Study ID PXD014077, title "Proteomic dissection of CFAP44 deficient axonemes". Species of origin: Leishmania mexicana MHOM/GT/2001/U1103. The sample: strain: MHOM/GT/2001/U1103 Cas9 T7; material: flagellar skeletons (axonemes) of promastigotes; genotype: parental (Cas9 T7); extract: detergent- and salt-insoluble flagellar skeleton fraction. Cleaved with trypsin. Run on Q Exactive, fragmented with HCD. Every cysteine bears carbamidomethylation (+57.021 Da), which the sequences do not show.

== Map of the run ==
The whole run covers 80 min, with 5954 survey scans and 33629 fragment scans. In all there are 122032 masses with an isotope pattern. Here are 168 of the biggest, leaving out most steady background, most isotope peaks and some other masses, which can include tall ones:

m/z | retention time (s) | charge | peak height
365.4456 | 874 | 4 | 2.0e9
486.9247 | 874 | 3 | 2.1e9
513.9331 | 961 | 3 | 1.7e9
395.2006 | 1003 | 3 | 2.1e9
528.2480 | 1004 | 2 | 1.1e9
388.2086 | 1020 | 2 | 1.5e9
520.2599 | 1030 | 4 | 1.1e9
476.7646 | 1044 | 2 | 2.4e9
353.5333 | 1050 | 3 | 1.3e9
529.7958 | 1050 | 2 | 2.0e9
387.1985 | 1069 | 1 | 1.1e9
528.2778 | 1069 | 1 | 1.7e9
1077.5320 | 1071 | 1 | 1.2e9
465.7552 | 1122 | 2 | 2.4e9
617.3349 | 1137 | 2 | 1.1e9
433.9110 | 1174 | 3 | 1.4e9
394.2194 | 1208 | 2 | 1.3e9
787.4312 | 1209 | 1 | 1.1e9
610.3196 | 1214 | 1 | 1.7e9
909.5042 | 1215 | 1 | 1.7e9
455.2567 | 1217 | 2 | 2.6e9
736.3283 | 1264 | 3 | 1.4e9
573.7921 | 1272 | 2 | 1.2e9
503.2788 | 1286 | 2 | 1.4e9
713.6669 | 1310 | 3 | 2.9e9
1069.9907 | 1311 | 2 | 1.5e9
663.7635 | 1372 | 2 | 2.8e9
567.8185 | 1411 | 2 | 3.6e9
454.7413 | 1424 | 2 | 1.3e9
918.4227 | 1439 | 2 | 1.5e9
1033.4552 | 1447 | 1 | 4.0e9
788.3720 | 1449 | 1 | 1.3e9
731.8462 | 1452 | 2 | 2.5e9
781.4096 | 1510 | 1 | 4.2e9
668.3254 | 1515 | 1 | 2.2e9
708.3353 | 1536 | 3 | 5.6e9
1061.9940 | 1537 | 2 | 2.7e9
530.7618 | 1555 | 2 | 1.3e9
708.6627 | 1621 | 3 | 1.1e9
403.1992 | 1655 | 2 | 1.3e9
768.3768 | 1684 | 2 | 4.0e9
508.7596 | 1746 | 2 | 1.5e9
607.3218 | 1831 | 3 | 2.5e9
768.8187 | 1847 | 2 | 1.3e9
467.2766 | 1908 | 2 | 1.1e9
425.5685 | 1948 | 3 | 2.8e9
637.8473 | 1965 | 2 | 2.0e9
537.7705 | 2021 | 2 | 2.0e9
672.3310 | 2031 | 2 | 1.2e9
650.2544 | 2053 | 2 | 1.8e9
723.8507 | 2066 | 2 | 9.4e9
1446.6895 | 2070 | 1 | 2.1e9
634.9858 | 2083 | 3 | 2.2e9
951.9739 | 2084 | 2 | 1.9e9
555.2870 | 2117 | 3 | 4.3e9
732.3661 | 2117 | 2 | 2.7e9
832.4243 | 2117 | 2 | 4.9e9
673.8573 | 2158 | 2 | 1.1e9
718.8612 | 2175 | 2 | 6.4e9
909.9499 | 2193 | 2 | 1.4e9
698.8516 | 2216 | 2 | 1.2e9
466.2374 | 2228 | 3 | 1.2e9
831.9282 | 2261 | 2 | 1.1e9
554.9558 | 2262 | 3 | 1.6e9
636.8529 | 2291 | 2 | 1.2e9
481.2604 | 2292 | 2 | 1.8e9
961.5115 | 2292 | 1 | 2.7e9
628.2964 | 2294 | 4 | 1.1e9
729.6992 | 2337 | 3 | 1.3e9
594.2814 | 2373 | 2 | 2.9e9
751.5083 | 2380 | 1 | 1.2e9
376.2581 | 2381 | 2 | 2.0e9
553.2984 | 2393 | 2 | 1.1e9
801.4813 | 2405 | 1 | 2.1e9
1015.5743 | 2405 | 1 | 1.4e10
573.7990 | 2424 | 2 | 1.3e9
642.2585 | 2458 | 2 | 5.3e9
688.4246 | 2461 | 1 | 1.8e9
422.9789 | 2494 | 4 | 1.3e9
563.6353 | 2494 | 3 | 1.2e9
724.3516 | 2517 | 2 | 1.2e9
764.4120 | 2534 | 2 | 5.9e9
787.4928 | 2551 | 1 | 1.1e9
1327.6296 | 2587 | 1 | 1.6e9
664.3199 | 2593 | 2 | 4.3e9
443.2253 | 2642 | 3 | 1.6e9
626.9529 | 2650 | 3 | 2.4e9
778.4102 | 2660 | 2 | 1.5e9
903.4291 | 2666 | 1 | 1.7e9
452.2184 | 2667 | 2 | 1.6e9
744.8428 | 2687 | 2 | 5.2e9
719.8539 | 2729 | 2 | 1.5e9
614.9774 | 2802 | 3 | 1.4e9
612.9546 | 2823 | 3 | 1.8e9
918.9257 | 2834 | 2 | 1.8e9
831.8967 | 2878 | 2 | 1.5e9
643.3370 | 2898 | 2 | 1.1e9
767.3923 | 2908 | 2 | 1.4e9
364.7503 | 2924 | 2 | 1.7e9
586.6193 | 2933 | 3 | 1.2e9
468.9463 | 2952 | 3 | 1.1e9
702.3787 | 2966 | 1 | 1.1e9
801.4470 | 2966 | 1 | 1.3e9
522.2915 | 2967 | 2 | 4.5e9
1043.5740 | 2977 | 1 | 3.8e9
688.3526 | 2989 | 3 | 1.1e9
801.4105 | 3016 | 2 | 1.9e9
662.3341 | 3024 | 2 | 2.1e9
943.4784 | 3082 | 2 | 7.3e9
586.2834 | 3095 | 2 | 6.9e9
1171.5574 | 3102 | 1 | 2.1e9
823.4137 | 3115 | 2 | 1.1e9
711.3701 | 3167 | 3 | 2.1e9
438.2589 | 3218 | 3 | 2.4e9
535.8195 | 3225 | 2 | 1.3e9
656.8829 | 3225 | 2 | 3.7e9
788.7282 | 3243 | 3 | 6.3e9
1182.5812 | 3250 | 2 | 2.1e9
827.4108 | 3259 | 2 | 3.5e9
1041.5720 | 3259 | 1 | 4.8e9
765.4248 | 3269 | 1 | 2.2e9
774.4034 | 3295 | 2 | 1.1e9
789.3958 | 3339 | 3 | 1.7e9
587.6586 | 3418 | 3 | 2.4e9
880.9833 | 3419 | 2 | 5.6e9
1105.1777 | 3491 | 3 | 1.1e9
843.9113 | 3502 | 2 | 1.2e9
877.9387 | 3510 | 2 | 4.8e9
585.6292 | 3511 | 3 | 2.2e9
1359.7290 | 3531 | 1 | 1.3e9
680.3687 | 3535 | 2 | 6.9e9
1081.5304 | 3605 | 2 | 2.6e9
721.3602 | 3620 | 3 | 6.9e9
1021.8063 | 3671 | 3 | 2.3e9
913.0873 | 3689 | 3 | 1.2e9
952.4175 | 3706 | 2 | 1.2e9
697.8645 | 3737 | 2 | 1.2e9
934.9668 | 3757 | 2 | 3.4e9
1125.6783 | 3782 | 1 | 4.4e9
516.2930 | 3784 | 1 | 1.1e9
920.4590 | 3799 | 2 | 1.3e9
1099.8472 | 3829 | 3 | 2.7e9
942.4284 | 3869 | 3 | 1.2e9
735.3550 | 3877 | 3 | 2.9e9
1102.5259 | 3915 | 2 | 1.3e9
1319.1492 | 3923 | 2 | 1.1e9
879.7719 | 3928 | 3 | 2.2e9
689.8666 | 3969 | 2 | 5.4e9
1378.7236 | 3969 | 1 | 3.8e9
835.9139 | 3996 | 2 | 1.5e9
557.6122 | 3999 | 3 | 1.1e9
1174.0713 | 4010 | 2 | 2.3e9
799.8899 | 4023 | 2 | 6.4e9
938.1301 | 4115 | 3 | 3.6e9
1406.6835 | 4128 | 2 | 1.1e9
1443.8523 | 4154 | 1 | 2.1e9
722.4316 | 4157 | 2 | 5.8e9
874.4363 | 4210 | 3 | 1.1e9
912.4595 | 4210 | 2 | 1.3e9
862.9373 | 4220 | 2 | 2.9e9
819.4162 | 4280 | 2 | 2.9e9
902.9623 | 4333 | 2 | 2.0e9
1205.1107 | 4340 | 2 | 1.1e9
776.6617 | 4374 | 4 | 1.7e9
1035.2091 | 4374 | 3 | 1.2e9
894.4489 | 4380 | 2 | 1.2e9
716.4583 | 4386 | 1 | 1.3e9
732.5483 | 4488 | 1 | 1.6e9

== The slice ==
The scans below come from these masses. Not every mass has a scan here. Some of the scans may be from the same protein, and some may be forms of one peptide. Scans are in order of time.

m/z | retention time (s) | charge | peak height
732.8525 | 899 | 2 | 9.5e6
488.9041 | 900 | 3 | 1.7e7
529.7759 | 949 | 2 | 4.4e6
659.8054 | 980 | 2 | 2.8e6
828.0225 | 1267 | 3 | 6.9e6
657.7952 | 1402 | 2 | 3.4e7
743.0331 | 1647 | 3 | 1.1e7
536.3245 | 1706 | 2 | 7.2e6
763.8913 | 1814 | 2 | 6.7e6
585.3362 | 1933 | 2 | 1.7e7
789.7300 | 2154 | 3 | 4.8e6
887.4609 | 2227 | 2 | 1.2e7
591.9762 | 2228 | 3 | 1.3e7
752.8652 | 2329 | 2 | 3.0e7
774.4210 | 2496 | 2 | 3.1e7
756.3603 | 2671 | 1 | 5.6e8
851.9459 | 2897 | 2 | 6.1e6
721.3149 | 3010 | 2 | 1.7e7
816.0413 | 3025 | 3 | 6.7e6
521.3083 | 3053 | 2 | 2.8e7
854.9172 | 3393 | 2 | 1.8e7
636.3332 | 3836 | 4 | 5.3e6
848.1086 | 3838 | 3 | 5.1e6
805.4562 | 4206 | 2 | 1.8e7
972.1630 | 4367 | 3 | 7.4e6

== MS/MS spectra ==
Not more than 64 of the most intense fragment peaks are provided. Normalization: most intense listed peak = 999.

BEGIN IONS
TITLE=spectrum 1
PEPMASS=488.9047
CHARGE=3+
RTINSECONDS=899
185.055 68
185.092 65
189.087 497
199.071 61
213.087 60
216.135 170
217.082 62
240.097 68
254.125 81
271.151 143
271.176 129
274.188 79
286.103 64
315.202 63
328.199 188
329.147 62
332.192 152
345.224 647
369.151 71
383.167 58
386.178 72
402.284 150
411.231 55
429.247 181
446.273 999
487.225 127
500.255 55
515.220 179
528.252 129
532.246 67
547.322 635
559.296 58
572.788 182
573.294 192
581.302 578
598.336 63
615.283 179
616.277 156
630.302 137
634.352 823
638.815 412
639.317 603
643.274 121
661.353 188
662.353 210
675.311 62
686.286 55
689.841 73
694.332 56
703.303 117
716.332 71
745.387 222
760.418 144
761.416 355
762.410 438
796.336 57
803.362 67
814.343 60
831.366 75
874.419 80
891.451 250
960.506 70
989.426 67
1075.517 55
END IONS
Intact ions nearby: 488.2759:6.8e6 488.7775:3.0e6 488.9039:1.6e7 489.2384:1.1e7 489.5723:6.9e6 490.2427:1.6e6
Proposed sequence: STDNREQSTTGIR [0.99]
Identified fragments: 446.273 y4, 634.352 y6, 345.224 y3, 547.322 y5, 639.317 y11++ 13C, 581.302 y10++, 189.087 b2, 762.410 y7, 638.815 y11++, 891.451 y8, 745.387 y7-NH3, 573.294 y10-NH3++ 13C, 328.199 y3-NH3, 572.788 y10-NH3++, 429.247 y4-NH3, 515.220 int(DNRE), 271.151 int(NR), 630.302 y11-NH3++, 271.176 y2-NH3, 528.252 int(NREQ), 487.225 int(TDNR), 703.303 b6, 874.419 y8-NH3, 831.366 b7, 386.178 int(DNR), 803.362 a7, 286.103 b3-H2O, 217.082 int(TD), 199.071 int(TD-H2O)

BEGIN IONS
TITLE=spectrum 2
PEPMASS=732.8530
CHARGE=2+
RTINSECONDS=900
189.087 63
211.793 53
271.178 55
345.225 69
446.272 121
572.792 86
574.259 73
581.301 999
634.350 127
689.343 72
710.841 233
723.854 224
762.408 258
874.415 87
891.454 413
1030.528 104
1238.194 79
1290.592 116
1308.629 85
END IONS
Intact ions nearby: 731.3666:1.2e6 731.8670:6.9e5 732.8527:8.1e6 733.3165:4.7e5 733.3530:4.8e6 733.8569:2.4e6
The same neutral mass as scan 1, at another charge and at about the same time. The peaks in common include scan 1's b2, y3, y4, y6, y7, y8 and y10++.
Proposed sequence: STDNREQSTTGIR [0.99]
Identified fragments: 581.301 y10++, 891.454 y8, 762.408 y7, 723.854 precursor-H2O++, 634.350 y6, 446.272 y4, 1290.592 b12, 1030.528 y9-NH3, 572.792 y10-NH3++, 574.259 b5, 689.343 y12++, 345.225 y3, 189.087 b2, 271.178 y2-NH3

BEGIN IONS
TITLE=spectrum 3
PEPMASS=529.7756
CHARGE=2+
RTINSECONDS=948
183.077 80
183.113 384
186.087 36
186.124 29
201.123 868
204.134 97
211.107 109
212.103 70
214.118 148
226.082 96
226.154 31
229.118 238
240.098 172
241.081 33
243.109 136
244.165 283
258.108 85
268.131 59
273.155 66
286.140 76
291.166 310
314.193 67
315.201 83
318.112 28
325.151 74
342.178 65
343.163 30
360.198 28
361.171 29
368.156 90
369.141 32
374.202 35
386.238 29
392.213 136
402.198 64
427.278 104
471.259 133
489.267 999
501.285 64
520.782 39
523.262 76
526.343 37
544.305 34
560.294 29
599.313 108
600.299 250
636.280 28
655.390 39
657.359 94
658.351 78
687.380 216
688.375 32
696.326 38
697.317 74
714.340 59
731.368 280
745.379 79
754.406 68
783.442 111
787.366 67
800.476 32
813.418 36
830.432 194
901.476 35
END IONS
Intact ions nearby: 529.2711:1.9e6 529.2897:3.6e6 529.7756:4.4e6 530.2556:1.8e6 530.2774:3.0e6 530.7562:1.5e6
Proposed sequence: EVVNQPTSGK [0.99]
Identified fragments: 489.267 y5, 201.123 a2, 291.166 y3, 731.368 y7, 600.299 y6-NH3, 229.118 b2, 830.432 y8, 214.118 int(VN), 243.109 int(NQ), 392.213 y4, 471.259 y5-H2O, 211.107 b2-H2O, 599.313 y6-H2O, 204.134 y2, 286.140 int(PTS), 273.155 y3-H2O, 342.178 int(VNQ), 714.340 y7-NH3, 268.131 int(PTS-H2O), 374.202 y4-H2O, 343.163 int(PTSG), 186.124 y2-H2O

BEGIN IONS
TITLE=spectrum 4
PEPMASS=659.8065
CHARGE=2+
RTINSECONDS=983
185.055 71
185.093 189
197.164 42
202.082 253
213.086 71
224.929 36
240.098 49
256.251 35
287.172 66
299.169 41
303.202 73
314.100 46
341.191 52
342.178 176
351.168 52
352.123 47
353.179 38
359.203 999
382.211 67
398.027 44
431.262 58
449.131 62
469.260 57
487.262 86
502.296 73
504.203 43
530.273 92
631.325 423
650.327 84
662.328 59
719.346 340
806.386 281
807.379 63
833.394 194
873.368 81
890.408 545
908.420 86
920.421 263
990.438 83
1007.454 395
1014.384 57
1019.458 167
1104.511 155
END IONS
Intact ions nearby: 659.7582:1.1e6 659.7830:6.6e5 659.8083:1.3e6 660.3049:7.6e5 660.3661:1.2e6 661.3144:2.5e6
Proposed sequence: VDPSNSGCAQGVK [0.99]
Identified fragments: 1007.454 y10, 719.346 y7, 806.386 y8, 920.421 y9, 1104.511 y11, 990.438 y10-NH3, 502.296 y5, 303.202 y3, 662.328 y6, 431.262 y4

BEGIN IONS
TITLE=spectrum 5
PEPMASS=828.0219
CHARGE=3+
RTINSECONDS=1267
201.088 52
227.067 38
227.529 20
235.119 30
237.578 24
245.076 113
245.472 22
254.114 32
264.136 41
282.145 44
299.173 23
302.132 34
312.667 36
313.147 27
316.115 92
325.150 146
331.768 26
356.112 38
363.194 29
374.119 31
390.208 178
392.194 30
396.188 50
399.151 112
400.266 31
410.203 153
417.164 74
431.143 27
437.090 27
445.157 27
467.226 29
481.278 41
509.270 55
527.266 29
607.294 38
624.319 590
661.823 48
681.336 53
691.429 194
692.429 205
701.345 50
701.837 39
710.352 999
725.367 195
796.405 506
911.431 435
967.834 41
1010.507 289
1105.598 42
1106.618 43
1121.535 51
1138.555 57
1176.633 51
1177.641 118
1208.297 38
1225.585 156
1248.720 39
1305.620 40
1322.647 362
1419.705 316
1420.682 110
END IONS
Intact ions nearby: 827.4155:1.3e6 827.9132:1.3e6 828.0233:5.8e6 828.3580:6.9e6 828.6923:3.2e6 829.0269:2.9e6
Proposed sequence: TAEDEADGGGCPPSQVDATPHGSAR [0.99]
Identified fragments: 710.352 y14++, 624.319 y6, 796.405 y8, 911.431 y9, 1322.647 y13, 1419.705 y14, 1010.507 y10, 725.367 y7, 390.208 y4, 1225.585 y12, 410.203 int(PPSQ), 245.076 int(ED), 399.151 b4-H2O, 316.115 int(AED), 417.164 b4, 1138.555 y11, 509.270 int(PPSQV), 201.088 int(AE), 1121.535 y11-NH3, 701.345 y14-H2O++, 661.823 y13++, 282.145 int(PPS), 264.136 y5++, 1305.620 y13-NH3, 701.837 y14-NH3++, 227.067 int(ED-H2O), 607.294 y6-NH3, 312.667 y6++, 302.132 b3, 374.119 int(EDE), 235.119 int(PH), 363.194 y7++, 527.266 y5, 431.143 int(DEAD), 313.147 int(PSQ), 445.157 int(AEDE)

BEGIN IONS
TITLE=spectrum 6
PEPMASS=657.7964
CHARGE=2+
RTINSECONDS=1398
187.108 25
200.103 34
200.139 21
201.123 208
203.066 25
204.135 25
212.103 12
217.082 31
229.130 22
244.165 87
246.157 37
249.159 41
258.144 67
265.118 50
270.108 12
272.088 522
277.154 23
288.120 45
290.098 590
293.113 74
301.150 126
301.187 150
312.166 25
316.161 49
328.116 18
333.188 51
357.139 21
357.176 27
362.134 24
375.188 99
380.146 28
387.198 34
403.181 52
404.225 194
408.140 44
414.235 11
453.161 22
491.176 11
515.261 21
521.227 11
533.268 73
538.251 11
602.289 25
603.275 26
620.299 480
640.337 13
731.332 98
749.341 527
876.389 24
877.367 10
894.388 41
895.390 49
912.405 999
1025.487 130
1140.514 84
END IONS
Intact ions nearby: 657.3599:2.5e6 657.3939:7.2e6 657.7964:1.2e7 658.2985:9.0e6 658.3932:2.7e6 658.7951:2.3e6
Proposed sequence: SSDIYESEASAR [0.99]
Identified fragments: 912.405 y8, 290.098 b3, 749.341 y7, 272.088 b3-H2O, 620.299 y6, 404.225 y4, 1025.487 y9, 375.188 a4, 731.332 y7-H2O, 1140.514 y10, 293.113 int(YE), 533.268 y5, 403.181 b4, 333.188 y3, 265.118 int(YE-CO), 316.161 y3-NH3, 288.120 int(SEA), 894.388 y8-H2O, 249.159 int(IY-CO), 246.157 y2, 387.198 y4-NH3, 217.082 int(ES), 380.146 int(YES), 603.275 y6-NH3, 602.289 y6-H2O, 203.066 int(SD), 362.134 int(YES-H2O), 277.154 int(IY), 229.130 y2-NH3, 515.261 y5-H2O, 270.108 int(SEA-H2O), 521.227 int(DIYE)

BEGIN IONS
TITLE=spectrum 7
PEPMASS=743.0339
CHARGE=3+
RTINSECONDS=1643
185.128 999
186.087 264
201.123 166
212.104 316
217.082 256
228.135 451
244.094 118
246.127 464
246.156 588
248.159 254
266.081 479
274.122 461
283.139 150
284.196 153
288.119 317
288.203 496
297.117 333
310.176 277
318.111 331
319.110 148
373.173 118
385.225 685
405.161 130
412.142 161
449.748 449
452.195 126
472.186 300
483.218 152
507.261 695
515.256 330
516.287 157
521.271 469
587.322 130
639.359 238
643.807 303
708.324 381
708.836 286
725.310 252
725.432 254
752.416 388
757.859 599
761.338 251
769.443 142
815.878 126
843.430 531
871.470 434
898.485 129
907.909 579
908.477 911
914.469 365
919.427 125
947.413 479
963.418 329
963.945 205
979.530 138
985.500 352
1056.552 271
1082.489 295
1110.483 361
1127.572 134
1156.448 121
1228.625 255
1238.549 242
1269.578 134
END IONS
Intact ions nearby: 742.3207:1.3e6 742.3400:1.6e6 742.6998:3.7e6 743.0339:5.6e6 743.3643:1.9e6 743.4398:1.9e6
Proposed sequence: ALVQGQDVESADDEPRGAAAAR picked at isotope +1 [0.99]
Identified fragments: 185.128 b2, 507.261 y10++, 385.225 y8++, 757.859 y15++, 246.156 y2, 907.909 y18++, 449.748 y9++, 752.416 y8-NH3, 708.324 y14++, 288.119 int(ESA), 643.807 y13++, 516.287 y6, 284.196 b3, 769.443 y8, 1269.578 y13-NH3, 898.485 y9

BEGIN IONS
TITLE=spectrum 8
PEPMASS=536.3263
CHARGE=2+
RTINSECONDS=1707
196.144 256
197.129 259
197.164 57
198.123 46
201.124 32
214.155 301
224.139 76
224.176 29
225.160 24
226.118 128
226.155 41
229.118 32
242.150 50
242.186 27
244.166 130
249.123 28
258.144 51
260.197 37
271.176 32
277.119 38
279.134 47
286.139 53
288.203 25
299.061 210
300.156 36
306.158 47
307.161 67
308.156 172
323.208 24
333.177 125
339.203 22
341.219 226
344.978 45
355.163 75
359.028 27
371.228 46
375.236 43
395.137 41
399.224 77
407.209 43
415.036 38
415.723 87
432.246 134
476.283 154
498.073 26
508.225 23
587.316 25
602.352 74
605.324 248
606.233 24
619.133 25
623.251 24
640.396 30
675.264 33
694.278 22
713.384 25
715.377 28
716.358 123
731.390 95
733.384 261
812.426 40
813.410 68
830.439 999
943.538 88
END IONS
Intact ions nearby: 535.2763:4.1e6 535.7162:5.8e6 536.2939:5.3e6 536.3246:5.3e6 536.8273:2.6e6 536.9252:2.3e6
Proposed sequence: KLVEGIVGEK [0.90]
Identified fragments: 432.246 y4, 333.177 y3, 731.390 y7, 943.538 y9, 602.352 y6, 258.144 y2-H2O, 640.396 b6, 224.176 b2-H2O, 242.186 b2, 713.384 y7-H2O, 225.160 b2-NH3
Probably co-isolated: QLPQETSLR (2+), giving 242.150 b2, 288.203 y2, 339.203 b3, 375.236 y3, 476.283 y4, 605.324 y5, 733.384 y6, 830.439 y7

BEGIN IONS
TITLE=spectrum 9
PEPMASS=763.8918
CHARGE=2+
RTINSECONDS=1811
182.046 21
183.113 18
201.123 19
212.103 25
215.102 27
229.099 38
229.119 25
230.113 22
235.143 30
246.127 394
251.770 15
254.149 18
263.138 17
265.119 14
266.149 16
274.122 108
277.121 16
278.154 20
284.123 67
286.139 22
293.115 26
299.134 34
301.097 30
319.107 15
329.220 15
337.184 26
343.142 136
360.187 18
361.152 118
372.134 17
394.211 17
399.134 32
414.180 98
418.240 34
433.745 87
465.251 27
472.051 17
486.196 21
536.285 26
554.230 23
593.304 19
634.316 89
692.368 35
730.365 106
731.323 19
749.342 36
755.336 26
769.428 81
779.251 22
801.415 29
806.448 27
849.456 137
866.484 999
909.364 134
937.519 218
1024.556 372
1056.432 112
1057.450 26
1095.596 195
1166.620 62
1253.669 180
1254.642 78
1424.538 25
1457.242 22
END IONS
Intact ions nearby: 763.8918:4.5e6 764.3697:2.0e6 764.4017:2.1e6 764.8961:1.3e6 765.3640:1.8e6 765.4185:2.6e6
Proposed sequence: CLSAASAPPAAQAGVR [0.90]
Identified fragments: 866.484 y9, 246.127 a2, 1024.556 y11, 937.519 y10, 1095.596 y12, 1253.669 y14, 849.456 y9-NH3, 343.142 b3-H2O, 361.152 b3, 274.122 b2, 414.180 b4-H2O, 433.745 y9++, 769.428 y8, 1166.620 y13, 536.285 int(PPAAQA), 337.184 int(APPA), 212.103 int(SAA-H2O), 230.113 int(SAA), 201.123 int(LS), 183.113 int(LS-H2O), 266.149 int(APP)

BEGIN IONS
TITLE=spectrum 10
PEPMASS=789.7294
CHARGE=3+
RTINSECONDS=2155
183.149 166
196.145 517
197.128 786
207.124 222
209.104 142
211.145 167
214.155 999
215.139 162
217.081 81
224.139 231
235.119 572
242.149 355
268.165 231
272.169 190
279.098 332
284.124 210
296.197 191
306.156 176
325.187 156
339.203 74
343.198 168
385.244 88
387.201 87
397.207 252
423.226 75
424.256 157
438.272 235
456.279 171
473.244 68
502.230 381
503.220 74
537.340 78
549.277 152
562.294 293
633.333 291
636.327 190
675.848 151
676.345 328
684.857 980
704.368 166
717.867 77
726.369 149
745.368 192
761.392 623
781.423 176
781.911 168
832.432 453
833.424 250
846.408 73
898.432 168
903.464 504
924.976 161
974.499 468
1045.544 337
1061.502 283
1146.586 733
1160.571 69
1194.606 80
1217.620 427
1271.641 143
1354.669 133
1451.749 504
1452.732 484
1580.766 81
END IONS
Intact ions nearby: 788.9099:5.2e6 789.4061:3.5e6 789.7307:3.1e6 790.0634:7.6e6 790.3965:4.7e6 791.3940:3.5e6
Proposed sequence: QIYDPAVEPHATAAAAGAAGTTQR [0.99]
Identified fragments: 214.155 a2, 1146.586 y13, 761.392 y8, 235.119 int(PH), 903.464 y10, 1451.749 y16, 974.499 y11, 832.432 y9, 1217.620 y14, 502.230 b4-H2O, 242.149 b2, 1045.544 y12, 279.098 int(YD), 562.294 y5, 633.333 y6, 397.207 int(PAVE), 224.139 b2-H2O, 268.165 int(PAV), 207.124 int(PH-CO), 284.124 int(DPA), 306.156 int(PHA), 898.432 b8-H2O, 704.368 y7, 549.277 int(PHATAA), 726.369 y16++, 209.104 int(HA), 1354.669 y15, 387.201 b3-H2O, 1580.766 y17, 717.867 y16-NH3++, 503.220 b4-NH3

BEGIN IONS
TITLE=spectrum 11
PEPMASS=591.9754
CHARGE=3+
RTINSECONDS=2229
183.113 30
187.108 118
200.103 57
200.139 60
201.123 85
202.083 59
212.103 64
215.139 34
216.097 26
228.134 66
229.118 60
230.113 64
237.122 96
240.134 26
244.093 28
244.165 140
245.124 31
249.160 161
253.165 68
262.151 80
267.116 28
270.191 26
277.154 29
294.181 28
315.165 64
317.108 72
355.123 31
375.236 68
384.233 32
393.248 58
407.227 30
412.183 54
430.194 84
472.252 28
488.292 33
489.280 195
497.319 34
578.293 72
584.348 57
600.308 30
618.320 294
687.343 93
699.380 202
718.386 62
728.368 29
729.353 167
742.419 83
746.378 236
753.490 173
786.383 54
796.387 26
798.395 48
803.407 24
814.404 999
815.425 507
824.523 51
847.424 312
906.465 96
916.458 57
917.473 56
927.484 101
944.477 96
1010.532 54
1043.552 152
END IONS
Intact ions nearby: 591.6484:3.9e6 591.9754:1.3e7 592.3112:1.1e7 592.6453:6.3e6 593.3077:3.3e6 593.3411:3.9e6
Proposed sequence: IRNLSDDITQENLSR [0.99]
Identified fragments: 814.404 b7, 847.424 y7, 618.320 y5, 746.378 y6, 699.380 b6, 489.280 y4, 729.353 y6-NH3, 249.160 b4++, 927.484 b8, 687.343 y12-NH3++, 201.123 int(LS), 430.194 int(NLSD), 262.151 y2, 375.236 y3, 253.165 b2-NH3, 228.134 int(NL), 315.165 int(NLS), 230.113 int(TQ), 212.103 int(TQ-H2O), 200.139 int(NL-CO), 229.118 int(DI), 584.348 b5, 1010.532 b9-H2O, 215.139 int(IT), 497.319 b4, 384.233 b3, 245.124 y2-NH3, 183.113 int(LS-H2O), 600.308 y5-H2O, 728.368 y6-H2O, 244.093 int(EN), 472.252 y4-NH3, 270.191 b2, 216.097 int(EN-CO), 796.387 b7-H2O

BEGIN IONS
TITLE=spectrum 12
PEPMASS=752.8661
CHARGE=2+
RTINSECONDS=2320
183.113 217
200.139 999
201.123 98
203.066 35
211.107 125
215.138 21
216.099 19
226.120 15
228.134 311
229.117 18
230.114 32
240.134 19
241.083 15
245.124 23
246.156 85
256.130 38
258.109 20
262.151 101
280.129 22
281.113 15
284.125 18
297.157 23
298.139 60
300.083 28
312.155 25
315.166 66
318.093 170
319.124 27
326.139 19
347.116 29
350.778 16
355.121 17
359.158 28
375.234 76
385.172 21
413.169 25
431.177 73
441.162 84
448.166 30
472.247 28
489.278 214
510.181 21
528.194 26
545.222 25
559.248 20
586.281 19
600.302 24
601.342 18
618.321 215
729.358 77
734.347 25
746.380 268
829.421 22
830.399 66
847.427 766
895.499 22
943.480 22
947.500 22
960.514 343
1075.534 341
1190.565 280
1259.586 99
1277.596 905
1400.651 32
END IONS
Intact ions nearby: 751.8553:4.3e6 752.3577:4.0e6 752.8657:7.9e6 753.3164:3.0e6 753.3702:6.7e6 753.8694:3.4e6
Compared with scan 11, this peptide measures about 269.19 Da lighter. The peaks in common include that scan's y2, y3, y4, y5, y6 and y7. Moved by the same mass: scan 11's b4 to 228.134 (b2 here), b5 to 315.166 (b3 here), b7 to 545.222 (b5 here).
Proposed sequence: NLSDDITQENLSR [0.99]
Identified fragments: 200.139 a2, 1277.596 y11, 847.427 y7, 960.514 y8, 1075.534 y9, 228.134 b2, 1190.565 y10, 746.380 y6, 183.113 int(LS-H2O), 618.321 y5, 489.278 y4, 318.093 int(SDD), 211.107 b2-NH3, 262.151 y2, 1259.586 y11-H2O, 201.123 int(LS), 729.358 y6-NH3, 375.234 y3, 431.177 int(LSDD), 315.166 b3, 830.399 y7-NH3, 298.139 b3-NH3, 203.066 int(SD), 230.114 int(TQ), 300.083 int(SDD-H2O), 359.158 int(TQE), 472.247 y4-NH3, 528.194 b5-NH3, 545.222 b5, 413.169 b4-NH3, 297.157 b3-H2O, 245.124 y2-NH3, 829.421 y7-H2O, 943.480 y8-NH3, 215.138 int(IT), 258.109 int(QE), 229.117 int(DI)

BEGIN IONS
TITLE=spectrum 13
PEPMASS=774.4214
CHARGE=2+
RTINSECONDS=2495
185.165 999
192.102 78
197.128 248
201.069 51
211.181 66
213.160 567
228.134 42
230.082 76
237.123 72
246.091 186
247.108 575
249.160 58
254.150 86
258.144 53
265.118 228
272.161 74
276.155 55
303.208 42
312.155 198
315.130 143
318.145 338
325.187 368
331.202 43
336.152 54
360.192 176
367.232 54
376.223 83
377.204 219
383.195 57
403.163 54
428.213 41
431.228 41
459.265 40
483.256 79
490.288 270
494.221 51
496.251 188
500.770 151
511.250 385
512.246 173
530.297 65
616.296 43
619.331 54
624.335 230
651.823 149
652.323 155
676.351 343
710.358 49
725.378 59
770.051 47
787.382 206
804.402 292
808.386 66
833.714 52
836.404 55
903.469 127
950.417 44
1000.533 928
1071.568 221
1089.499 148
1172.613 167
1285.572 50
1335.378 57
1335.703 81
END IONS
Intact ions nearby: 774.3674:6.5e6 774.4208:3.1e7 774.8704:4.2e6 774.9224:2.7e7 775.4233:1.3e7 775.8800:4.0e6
Proposed sequence: VIYTAPVQGEITEK [0.99]
Identified fragments: 185.165 a2, 1000.533 y9, 247.108 int(YT-H2O), 213.160 b2, 511.250 int(PVQGE), 325.187 int(PVQ), 676.351 y6, 804.402 y7, 490.288 y4, 197.128 int(PV), 624.335 int(PVQGEI), 265.118 int(YT), 1071.568 y10, 377.204 y3, 787.382 y7-NH3, 1172.613 y11, 500.770 y9++, 315.130 int(QGE), 903.469 y8, 376.223 b3, 237.123 int(YT-CO), 530.297 b5-H2O, 276.155 y2, 619.331 y5, 258.144 y2-H2O, 228.134 int(VQ), 428.213 int(QGEI), 459.265 b4-H2O

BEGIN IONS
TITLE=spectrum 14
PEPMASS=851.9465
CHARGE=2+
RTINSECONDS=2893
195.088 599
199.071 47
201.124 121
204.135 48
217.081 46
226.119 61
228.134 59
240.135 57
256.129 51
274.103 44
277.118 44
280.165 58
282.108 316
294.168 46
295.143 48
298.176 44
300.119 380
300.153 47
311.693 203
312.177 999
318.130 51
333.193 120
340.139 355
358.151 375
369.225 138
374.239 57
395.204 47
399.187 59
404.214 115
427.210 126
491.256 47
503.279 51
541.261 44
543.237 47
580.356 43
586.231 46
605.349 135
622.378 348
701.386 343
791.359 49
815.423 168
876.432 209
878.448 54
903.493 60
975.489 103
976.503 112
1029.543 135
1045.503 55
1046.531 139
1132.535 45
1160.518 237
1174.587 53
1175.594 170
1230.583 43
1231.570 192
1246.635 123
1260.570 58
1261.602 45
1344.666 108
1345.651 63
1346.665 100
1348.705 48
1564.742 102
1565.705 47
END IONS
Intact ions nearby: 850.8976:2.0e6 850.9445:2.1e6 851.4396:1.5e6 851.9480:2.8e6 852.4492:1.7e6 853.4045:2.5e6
Proposed sequence: DTTVGSLTINPTVEAGK [0.99]
Identified fragments: 300.119 b3-H2O, 701.386 y7, 815.423 y8, 1029.543 y10, 404.214 y4, 399.187 b4-H2O, 318.130 b3, 503.279 y5, 204.135 y2, 543.237 b6-H2O, 199.071 b2-H2O, 217.081 b2

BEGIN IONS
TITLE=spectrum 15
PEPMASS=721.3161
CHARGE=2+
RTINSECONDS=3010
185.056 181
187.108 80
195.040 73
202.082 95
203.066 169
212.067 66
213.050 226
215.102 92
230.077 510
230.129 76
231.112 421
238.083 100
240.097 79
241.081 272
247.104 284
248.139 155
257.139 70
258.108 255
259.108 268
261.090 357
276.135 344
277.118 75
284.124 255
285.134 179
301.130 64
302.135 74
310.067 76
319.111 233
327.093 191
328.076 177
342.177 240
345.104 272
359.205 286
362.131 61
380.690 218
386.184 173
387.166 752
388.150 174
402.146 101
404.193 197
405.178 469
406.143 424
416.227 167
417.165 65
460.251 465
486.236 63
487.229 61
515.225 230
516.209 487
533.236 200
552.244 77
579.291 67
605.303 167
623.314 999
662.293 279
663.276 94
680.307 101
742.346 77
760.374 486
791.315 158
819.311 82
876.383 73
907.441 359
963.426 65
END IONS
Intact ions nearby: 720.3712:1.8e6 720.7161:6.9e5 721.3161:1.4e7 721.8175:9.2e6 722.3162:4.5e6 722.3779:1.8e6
Proposed sequence: [-17.0265]-QYMEFHYTPSR [0.95]
Identified fragments: 623.314 y5, 760.374 y6, 460.251 y4, 406.143 b3, 907.441 y7, 359.205 y3, 342.177 y3-NH3, 380.690 y6++, 605.303 y5-H2O, 791.315 a6, 819.311 b6
Probably co-isolated: QFQEFVDSVDNN (2+), giving 247.104 y2, 276.135 b2, 362.131 y3, 404.193 b3, 533.236 b4, 680.307 b5

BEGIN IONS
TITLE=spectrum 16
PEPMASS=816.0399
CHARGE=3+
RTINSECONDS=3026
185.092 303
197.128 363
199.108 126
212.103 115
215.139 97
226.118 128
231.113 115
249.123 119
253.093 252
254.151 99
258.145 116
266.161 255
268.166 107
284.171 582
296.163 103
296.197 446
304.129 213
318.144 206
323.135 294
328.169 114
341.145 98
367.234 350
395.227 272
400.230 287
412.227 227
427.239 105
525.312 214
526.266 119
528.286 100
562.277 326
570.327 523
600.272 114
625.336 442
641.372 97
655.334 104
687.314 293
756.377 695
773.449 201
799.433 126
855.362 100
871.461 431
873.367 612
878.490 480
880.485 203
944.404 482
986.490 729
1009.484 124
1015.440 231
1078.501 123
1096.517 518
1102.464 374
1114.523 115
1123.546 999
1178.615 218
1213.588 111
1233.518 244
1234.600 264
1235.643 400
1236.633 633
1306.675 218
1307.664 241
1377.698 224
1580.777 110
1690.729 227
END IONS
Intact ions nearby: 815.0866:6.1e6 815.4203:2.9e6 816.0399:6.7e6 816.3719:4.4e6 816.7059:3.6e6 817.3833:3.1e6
Proposed sequence: TPMPVVMPSSSVMSAAGESSNDHK [0.99]
Identified fragments: 756.377 b7, 873.367 y8, 284.171 y2, 1096.517 b11-H2O, 944.404 y9, 296.197 int(PVV), 625.336 b6, 1102.464 y11, 266.161 y2-H2O, 1233.518 y12, 1015.440 y10, 1690.729 y17, 318.144 int(SVM), 199.108 b2, 1009.484 b10-H2O, 526.266 b5, 1114.523 b11, 328.169 int(MPV), 600.272 y5, 1213.588 b12, 427.239 int(MPVV), 855.362 y8-H2O

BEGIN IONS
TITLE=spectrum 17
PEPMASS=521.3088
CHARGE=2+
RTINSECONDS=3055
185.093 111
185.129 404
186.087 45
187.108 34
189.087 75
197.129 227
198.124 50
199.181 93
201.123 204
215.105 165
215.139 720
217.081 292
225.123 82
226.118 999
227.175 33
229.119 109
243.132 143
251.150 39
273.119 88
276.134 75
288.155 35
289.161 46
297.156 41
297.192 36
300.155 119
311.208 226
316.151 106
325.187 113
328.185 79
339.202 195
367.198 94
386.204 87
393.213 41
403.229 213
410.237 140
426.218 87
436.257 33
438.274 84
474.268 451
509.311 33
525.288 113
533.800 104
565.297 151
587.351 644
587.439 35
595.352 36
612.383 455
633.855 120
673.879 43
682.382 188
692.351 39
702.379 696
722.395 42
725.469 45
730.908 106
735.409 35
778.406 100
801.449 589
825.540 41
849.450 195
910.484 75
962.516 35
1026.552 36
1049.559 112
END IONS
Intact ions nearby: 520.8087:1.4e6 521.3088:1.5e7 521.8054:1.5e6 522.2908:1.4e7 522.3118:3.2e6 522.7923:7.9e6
Proposed sequence: TDVLPQVLR picked at isotope +1 [0.35]; or something unlisted [0.65]
Identified fragments: 612.383 y5, 217.081 b2, 316.151 b3, 189.087 a2, 725.469 y6, 595.352 y5-NH3, 735.409 b7-H2O, 288.155 a3

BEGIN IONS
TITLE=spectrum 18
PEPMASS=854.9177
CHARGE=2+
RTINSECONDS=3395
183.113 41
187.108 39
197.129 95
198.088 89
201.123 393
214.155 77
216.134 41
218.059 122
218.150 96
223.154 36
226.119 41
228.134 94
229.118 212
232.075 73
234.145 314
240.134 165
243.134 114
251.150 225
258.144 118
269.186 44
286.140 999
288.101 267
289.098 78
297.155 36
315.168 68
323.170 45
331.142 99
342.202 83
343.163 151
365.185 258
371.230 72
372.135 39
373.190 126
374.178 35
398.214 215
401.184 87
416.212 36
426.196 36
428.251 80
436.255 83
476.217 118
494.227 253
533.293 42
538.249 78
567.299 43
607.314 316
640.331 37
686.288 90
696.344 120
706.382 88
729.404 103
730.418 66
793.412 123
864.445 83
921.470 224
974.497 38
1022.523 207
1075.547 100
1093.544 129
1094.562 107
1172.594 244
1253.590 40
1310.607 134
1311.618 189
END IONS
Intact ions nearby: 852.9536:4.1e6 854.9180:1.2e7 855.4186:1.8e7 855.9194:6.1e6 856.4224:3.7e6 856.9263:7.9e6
Proposed sequence: GLDIGCATGASVLEMSK [0.99]
Identified fragments: 286.140 b3, 201.123 int(LD-CO), 607.314 y5, 234.145 y2, 365.185 y3, 494.227 y4, 921.470 y9, 229.118 int(LD), 1022.523 y10, 1311.618 y13 13C, 1310.607 y13, 793.412 y7, 218.059 int(GC), 476.217 y4-H2O, 258.144 a3, 243.134 int(LE), 1075.547 y11-H2O, 331.142 int(IGC), 706.382 y6, 864.445 y8, 342.202 int(LDI), 289.098 int(GCA), 232.075 int(CA), 371.230 int(ASVL), 315.168 int(GASV), 216.134 y2-H2O, 1253.590 y12, 187.108 int(SV)

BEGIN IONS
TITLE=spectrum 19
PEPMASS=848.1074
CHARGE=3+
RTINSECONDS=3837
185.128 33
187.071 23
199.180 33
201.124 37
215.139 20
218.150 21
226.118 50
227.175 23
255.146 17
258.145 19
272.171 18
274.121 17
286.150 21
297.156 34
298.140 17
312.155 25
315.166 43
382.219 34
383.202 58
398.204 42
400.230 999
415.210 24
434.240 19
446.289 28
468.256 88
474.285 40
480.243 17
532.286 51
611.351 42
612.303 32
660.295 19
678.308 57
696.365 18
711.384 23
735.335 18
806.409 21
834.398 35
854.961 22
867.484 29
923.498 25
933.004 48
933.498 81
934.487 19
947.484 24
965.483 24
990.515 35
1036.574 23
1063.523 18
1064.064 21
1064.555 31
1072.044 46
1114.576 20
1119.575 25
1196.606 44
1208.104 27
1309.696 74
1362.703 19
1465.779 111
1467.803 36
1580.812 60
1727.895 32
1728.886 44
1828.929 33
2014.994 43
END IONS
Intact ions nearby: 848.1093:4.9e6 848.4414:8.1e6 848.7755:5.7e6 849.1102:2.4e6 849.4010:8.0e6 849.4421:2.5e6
Proposed sequence: KGETFDGVLCLNLIDRVPDPQR [0.99]
Identified fragments: 400.230 y3, 468.256 int(DRVP), 933.498 y16++ 13C, 383.202 y3-NH3, 678.308 b6, 226.118 int(PQ), 933.004 y16++, 1072.044 b19++, 315.166 b3, 398.204 b4-H2O, 990.515 y17++, 834.398 b8, 382.219 y3-H2O, 297.156 b3-H2O, 199.180 int(LI-CO), 612.303 y5, 867.484 y7, 312.155 int(VPD), 965.483 y8-NH3, 947.484 b9, 227.175 int(LI), 711.384 y6, 187.071 int(GE), 854.961 y14++, 806.409 a8, 1064.064 y18++, 286.150 y2-NH3, 1114.576 y19++, 434.240 y7++, 660.295 b6-H2O, 735.335 b7, 1063.523 b19-NH3++, 298.140 b3-NH3, 274.121 int(LC)

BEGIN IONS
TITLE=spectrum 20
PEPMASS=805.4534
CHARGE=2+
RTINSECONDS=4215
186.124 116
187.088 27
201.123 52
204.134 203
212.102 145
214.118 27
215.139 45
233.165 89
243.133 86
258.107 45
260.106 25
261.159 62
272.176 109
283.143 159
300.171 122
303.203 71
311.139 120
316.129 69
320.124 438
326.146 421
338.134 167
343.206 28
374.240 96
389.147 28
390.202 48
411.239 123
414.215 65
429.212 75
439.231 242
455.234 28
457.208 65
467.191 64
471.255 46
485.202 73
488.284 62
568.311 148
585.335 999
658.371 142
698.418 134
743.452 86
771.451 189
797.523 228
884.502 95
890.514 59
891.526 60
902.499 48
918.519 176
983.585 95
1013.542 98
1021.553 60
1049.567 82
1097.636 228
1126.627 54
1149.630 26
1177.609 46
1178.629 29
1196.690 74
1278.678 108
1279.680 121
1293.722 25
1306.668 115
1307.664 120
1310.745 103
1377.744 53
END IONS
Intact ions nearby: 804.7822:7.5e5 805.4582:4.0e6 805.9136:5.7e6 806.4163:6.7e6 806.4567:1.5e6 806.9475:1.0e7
Proposed sequence: LWNVNGEPVLLLSR [0.90]
Identified fragments: 1097.636 y10, 797.523 y7, 300.171 b2, 272.176 a2, 1310.745 y12, 983.585 y9, 1196.690 y11, 414.215 b3, 1293.722 y12-NH3

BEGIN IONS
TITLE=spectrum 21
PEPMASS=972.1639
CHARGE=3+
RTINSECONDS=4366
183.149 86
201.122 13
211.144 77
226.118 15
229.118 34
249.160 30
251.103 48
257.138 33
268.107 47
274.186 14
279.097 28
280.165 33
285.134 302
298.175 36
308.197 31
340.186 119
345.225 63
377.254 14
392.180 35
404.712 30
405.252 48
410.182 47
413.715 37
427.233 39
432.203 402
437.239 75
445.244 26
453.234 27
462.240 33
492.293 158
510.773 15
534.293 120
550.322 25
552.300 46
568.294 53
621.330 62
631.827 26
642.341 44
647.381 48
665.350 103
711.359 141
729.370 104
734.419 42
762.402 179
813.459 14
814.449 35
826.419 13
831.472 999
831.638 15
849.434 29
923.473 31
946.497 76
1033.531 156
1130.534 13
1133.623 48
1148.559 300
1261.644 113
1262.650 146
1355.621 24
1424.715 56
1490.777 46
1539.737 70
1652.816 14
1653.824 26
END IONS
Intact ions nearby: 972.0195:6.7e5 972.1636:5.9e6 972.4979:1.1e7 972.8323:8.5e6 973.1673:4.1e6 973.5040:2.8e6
Proposed sequence: not identified

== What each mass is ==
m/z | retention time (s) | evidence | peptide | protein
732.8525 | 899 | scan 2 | STDNREQSTTGIR | RRM domain-containing protein (E9B560)
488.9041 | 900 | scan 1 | STDNREQSTTGIR | RRM domain-containing protein (E9B560)
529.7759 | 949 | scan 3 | EVVNQPTSGK | Methyltransferase type 11 domain-containing protein (E9AYI0)
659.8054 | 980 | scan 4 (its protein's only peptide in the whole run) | VDPSNSGCAQGVK | Stress-induced protein sti1 (E9AMI1) (rests on one peptide)
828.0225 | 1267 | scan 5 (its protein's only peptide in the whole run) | TAEDEADGGGCPPSQVDATPHGSAR | Uncharacterized protein (E9AQN0) (rests on one peptide)
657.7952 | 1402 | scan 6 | SSDIYESEASAR | Methyltransferase type 11 domain-containing protein (E9AYI0)
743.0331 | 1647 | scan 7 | ALVQGQDVESADDEPRGAAAAR picked at isotope +1 | AAA+ ATPase domain-containing protein (E9AMH4)
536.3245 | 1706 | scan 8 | KLVEGIVGEK | AAA+ ATPase domain-containing protein (E9AMH4)
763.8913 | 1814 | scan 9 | CLSAASAPPAAQAGVR | AAA+ ATPase domain-containing protein (E9AMH4)
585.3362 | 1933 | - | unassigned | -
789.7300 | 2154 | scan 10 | QIYDPAVEPHATAAAAGAAGTTQR | AAA+ ATPase domain-containing protein (E9AMH4)
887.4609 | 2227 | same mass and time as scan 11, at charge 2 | IRNLSDDITQENLSR | RRM domain-containing protein (E9B560)
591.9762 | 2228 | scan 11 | IRNLSDDITQENLSR | RRM domain-containing protein (E9B560)
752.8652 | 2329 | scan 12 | NLSDDITQENLSR | RRM domain-containing protein (E9B560)
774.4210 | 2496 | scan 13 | VIYTAPVQGEITEK | Methyltransferase type 11 domain-containing protein (E9AYI0)
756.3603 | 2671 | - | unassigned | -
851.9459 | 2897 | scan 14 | DTTVGSLTINPTVEAGK | AAA+ ATPase domain-containing protein (E9AMH4)
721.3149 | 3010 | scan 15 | [-17.0265]-QYMEFHYTPSR | Methyltransferase type 11 domain-containing protein (E9AYI0)
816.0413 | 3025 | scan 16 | TPMPVVMPSSSVMSAAGESSNDHK | AAA+ ATPase domain-containing protein (E9AMH4)
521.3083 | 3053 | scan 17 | TDVLPQVLR picked at isotope +1 (only a guess) | AAA+ ATPase domain-containing protein (E9AMH4), if the peptide is right
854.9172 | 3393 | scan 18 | GLDIGCATGASVLEMSK | Methyltransferase type 11 domain-containing protein (E9AYI0)
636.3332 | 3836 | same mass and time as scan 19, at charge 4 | KGETFDGVLCLNLIDRVPDPQR | Methyltransferase type 11 domain-containing protein (E9AYI0)
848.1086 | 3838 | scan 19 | KGETFDGVLCLNLIDRVPDPQR | Methyltransferase type 11 domain-containing protein (E9AYI0)
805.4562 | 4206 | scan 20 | LWNVNGEPVLLLSR | AAA+ ATPase domain-containing protein (E9AMH4)
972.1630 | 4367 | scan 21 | unassigned | -

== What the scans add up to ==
- Scans 1, 2, 11 and 12: 3 peptides of RRM domain-containing protein (LMXM_33_2700, E9B560). These scans cover residues 167-194 of its 255 residues.
- Scans 3, 6, 13, 15, 18 and 19: 6 peptides of Methyltransferase type 11 domain-containing protein (LMXM_26_2000, E9AYI0). These scans cover residues 71-93, 130-146, 167-176, 178-191 and 240-261 of its 348 residues.
- Scans 7, 8, 9, 10, 14, 16 and 20: 7 peptides of AAA+ ATPase domain-containing protein (LMXM_08_1000, E9AMH4). These scans cover residues 294-317, 544-565, 1046-1059, 1131-1147, 1197-1220, 1742-1757 and 2234-2243 of its 2454 residues. Scan 17 may belong here too.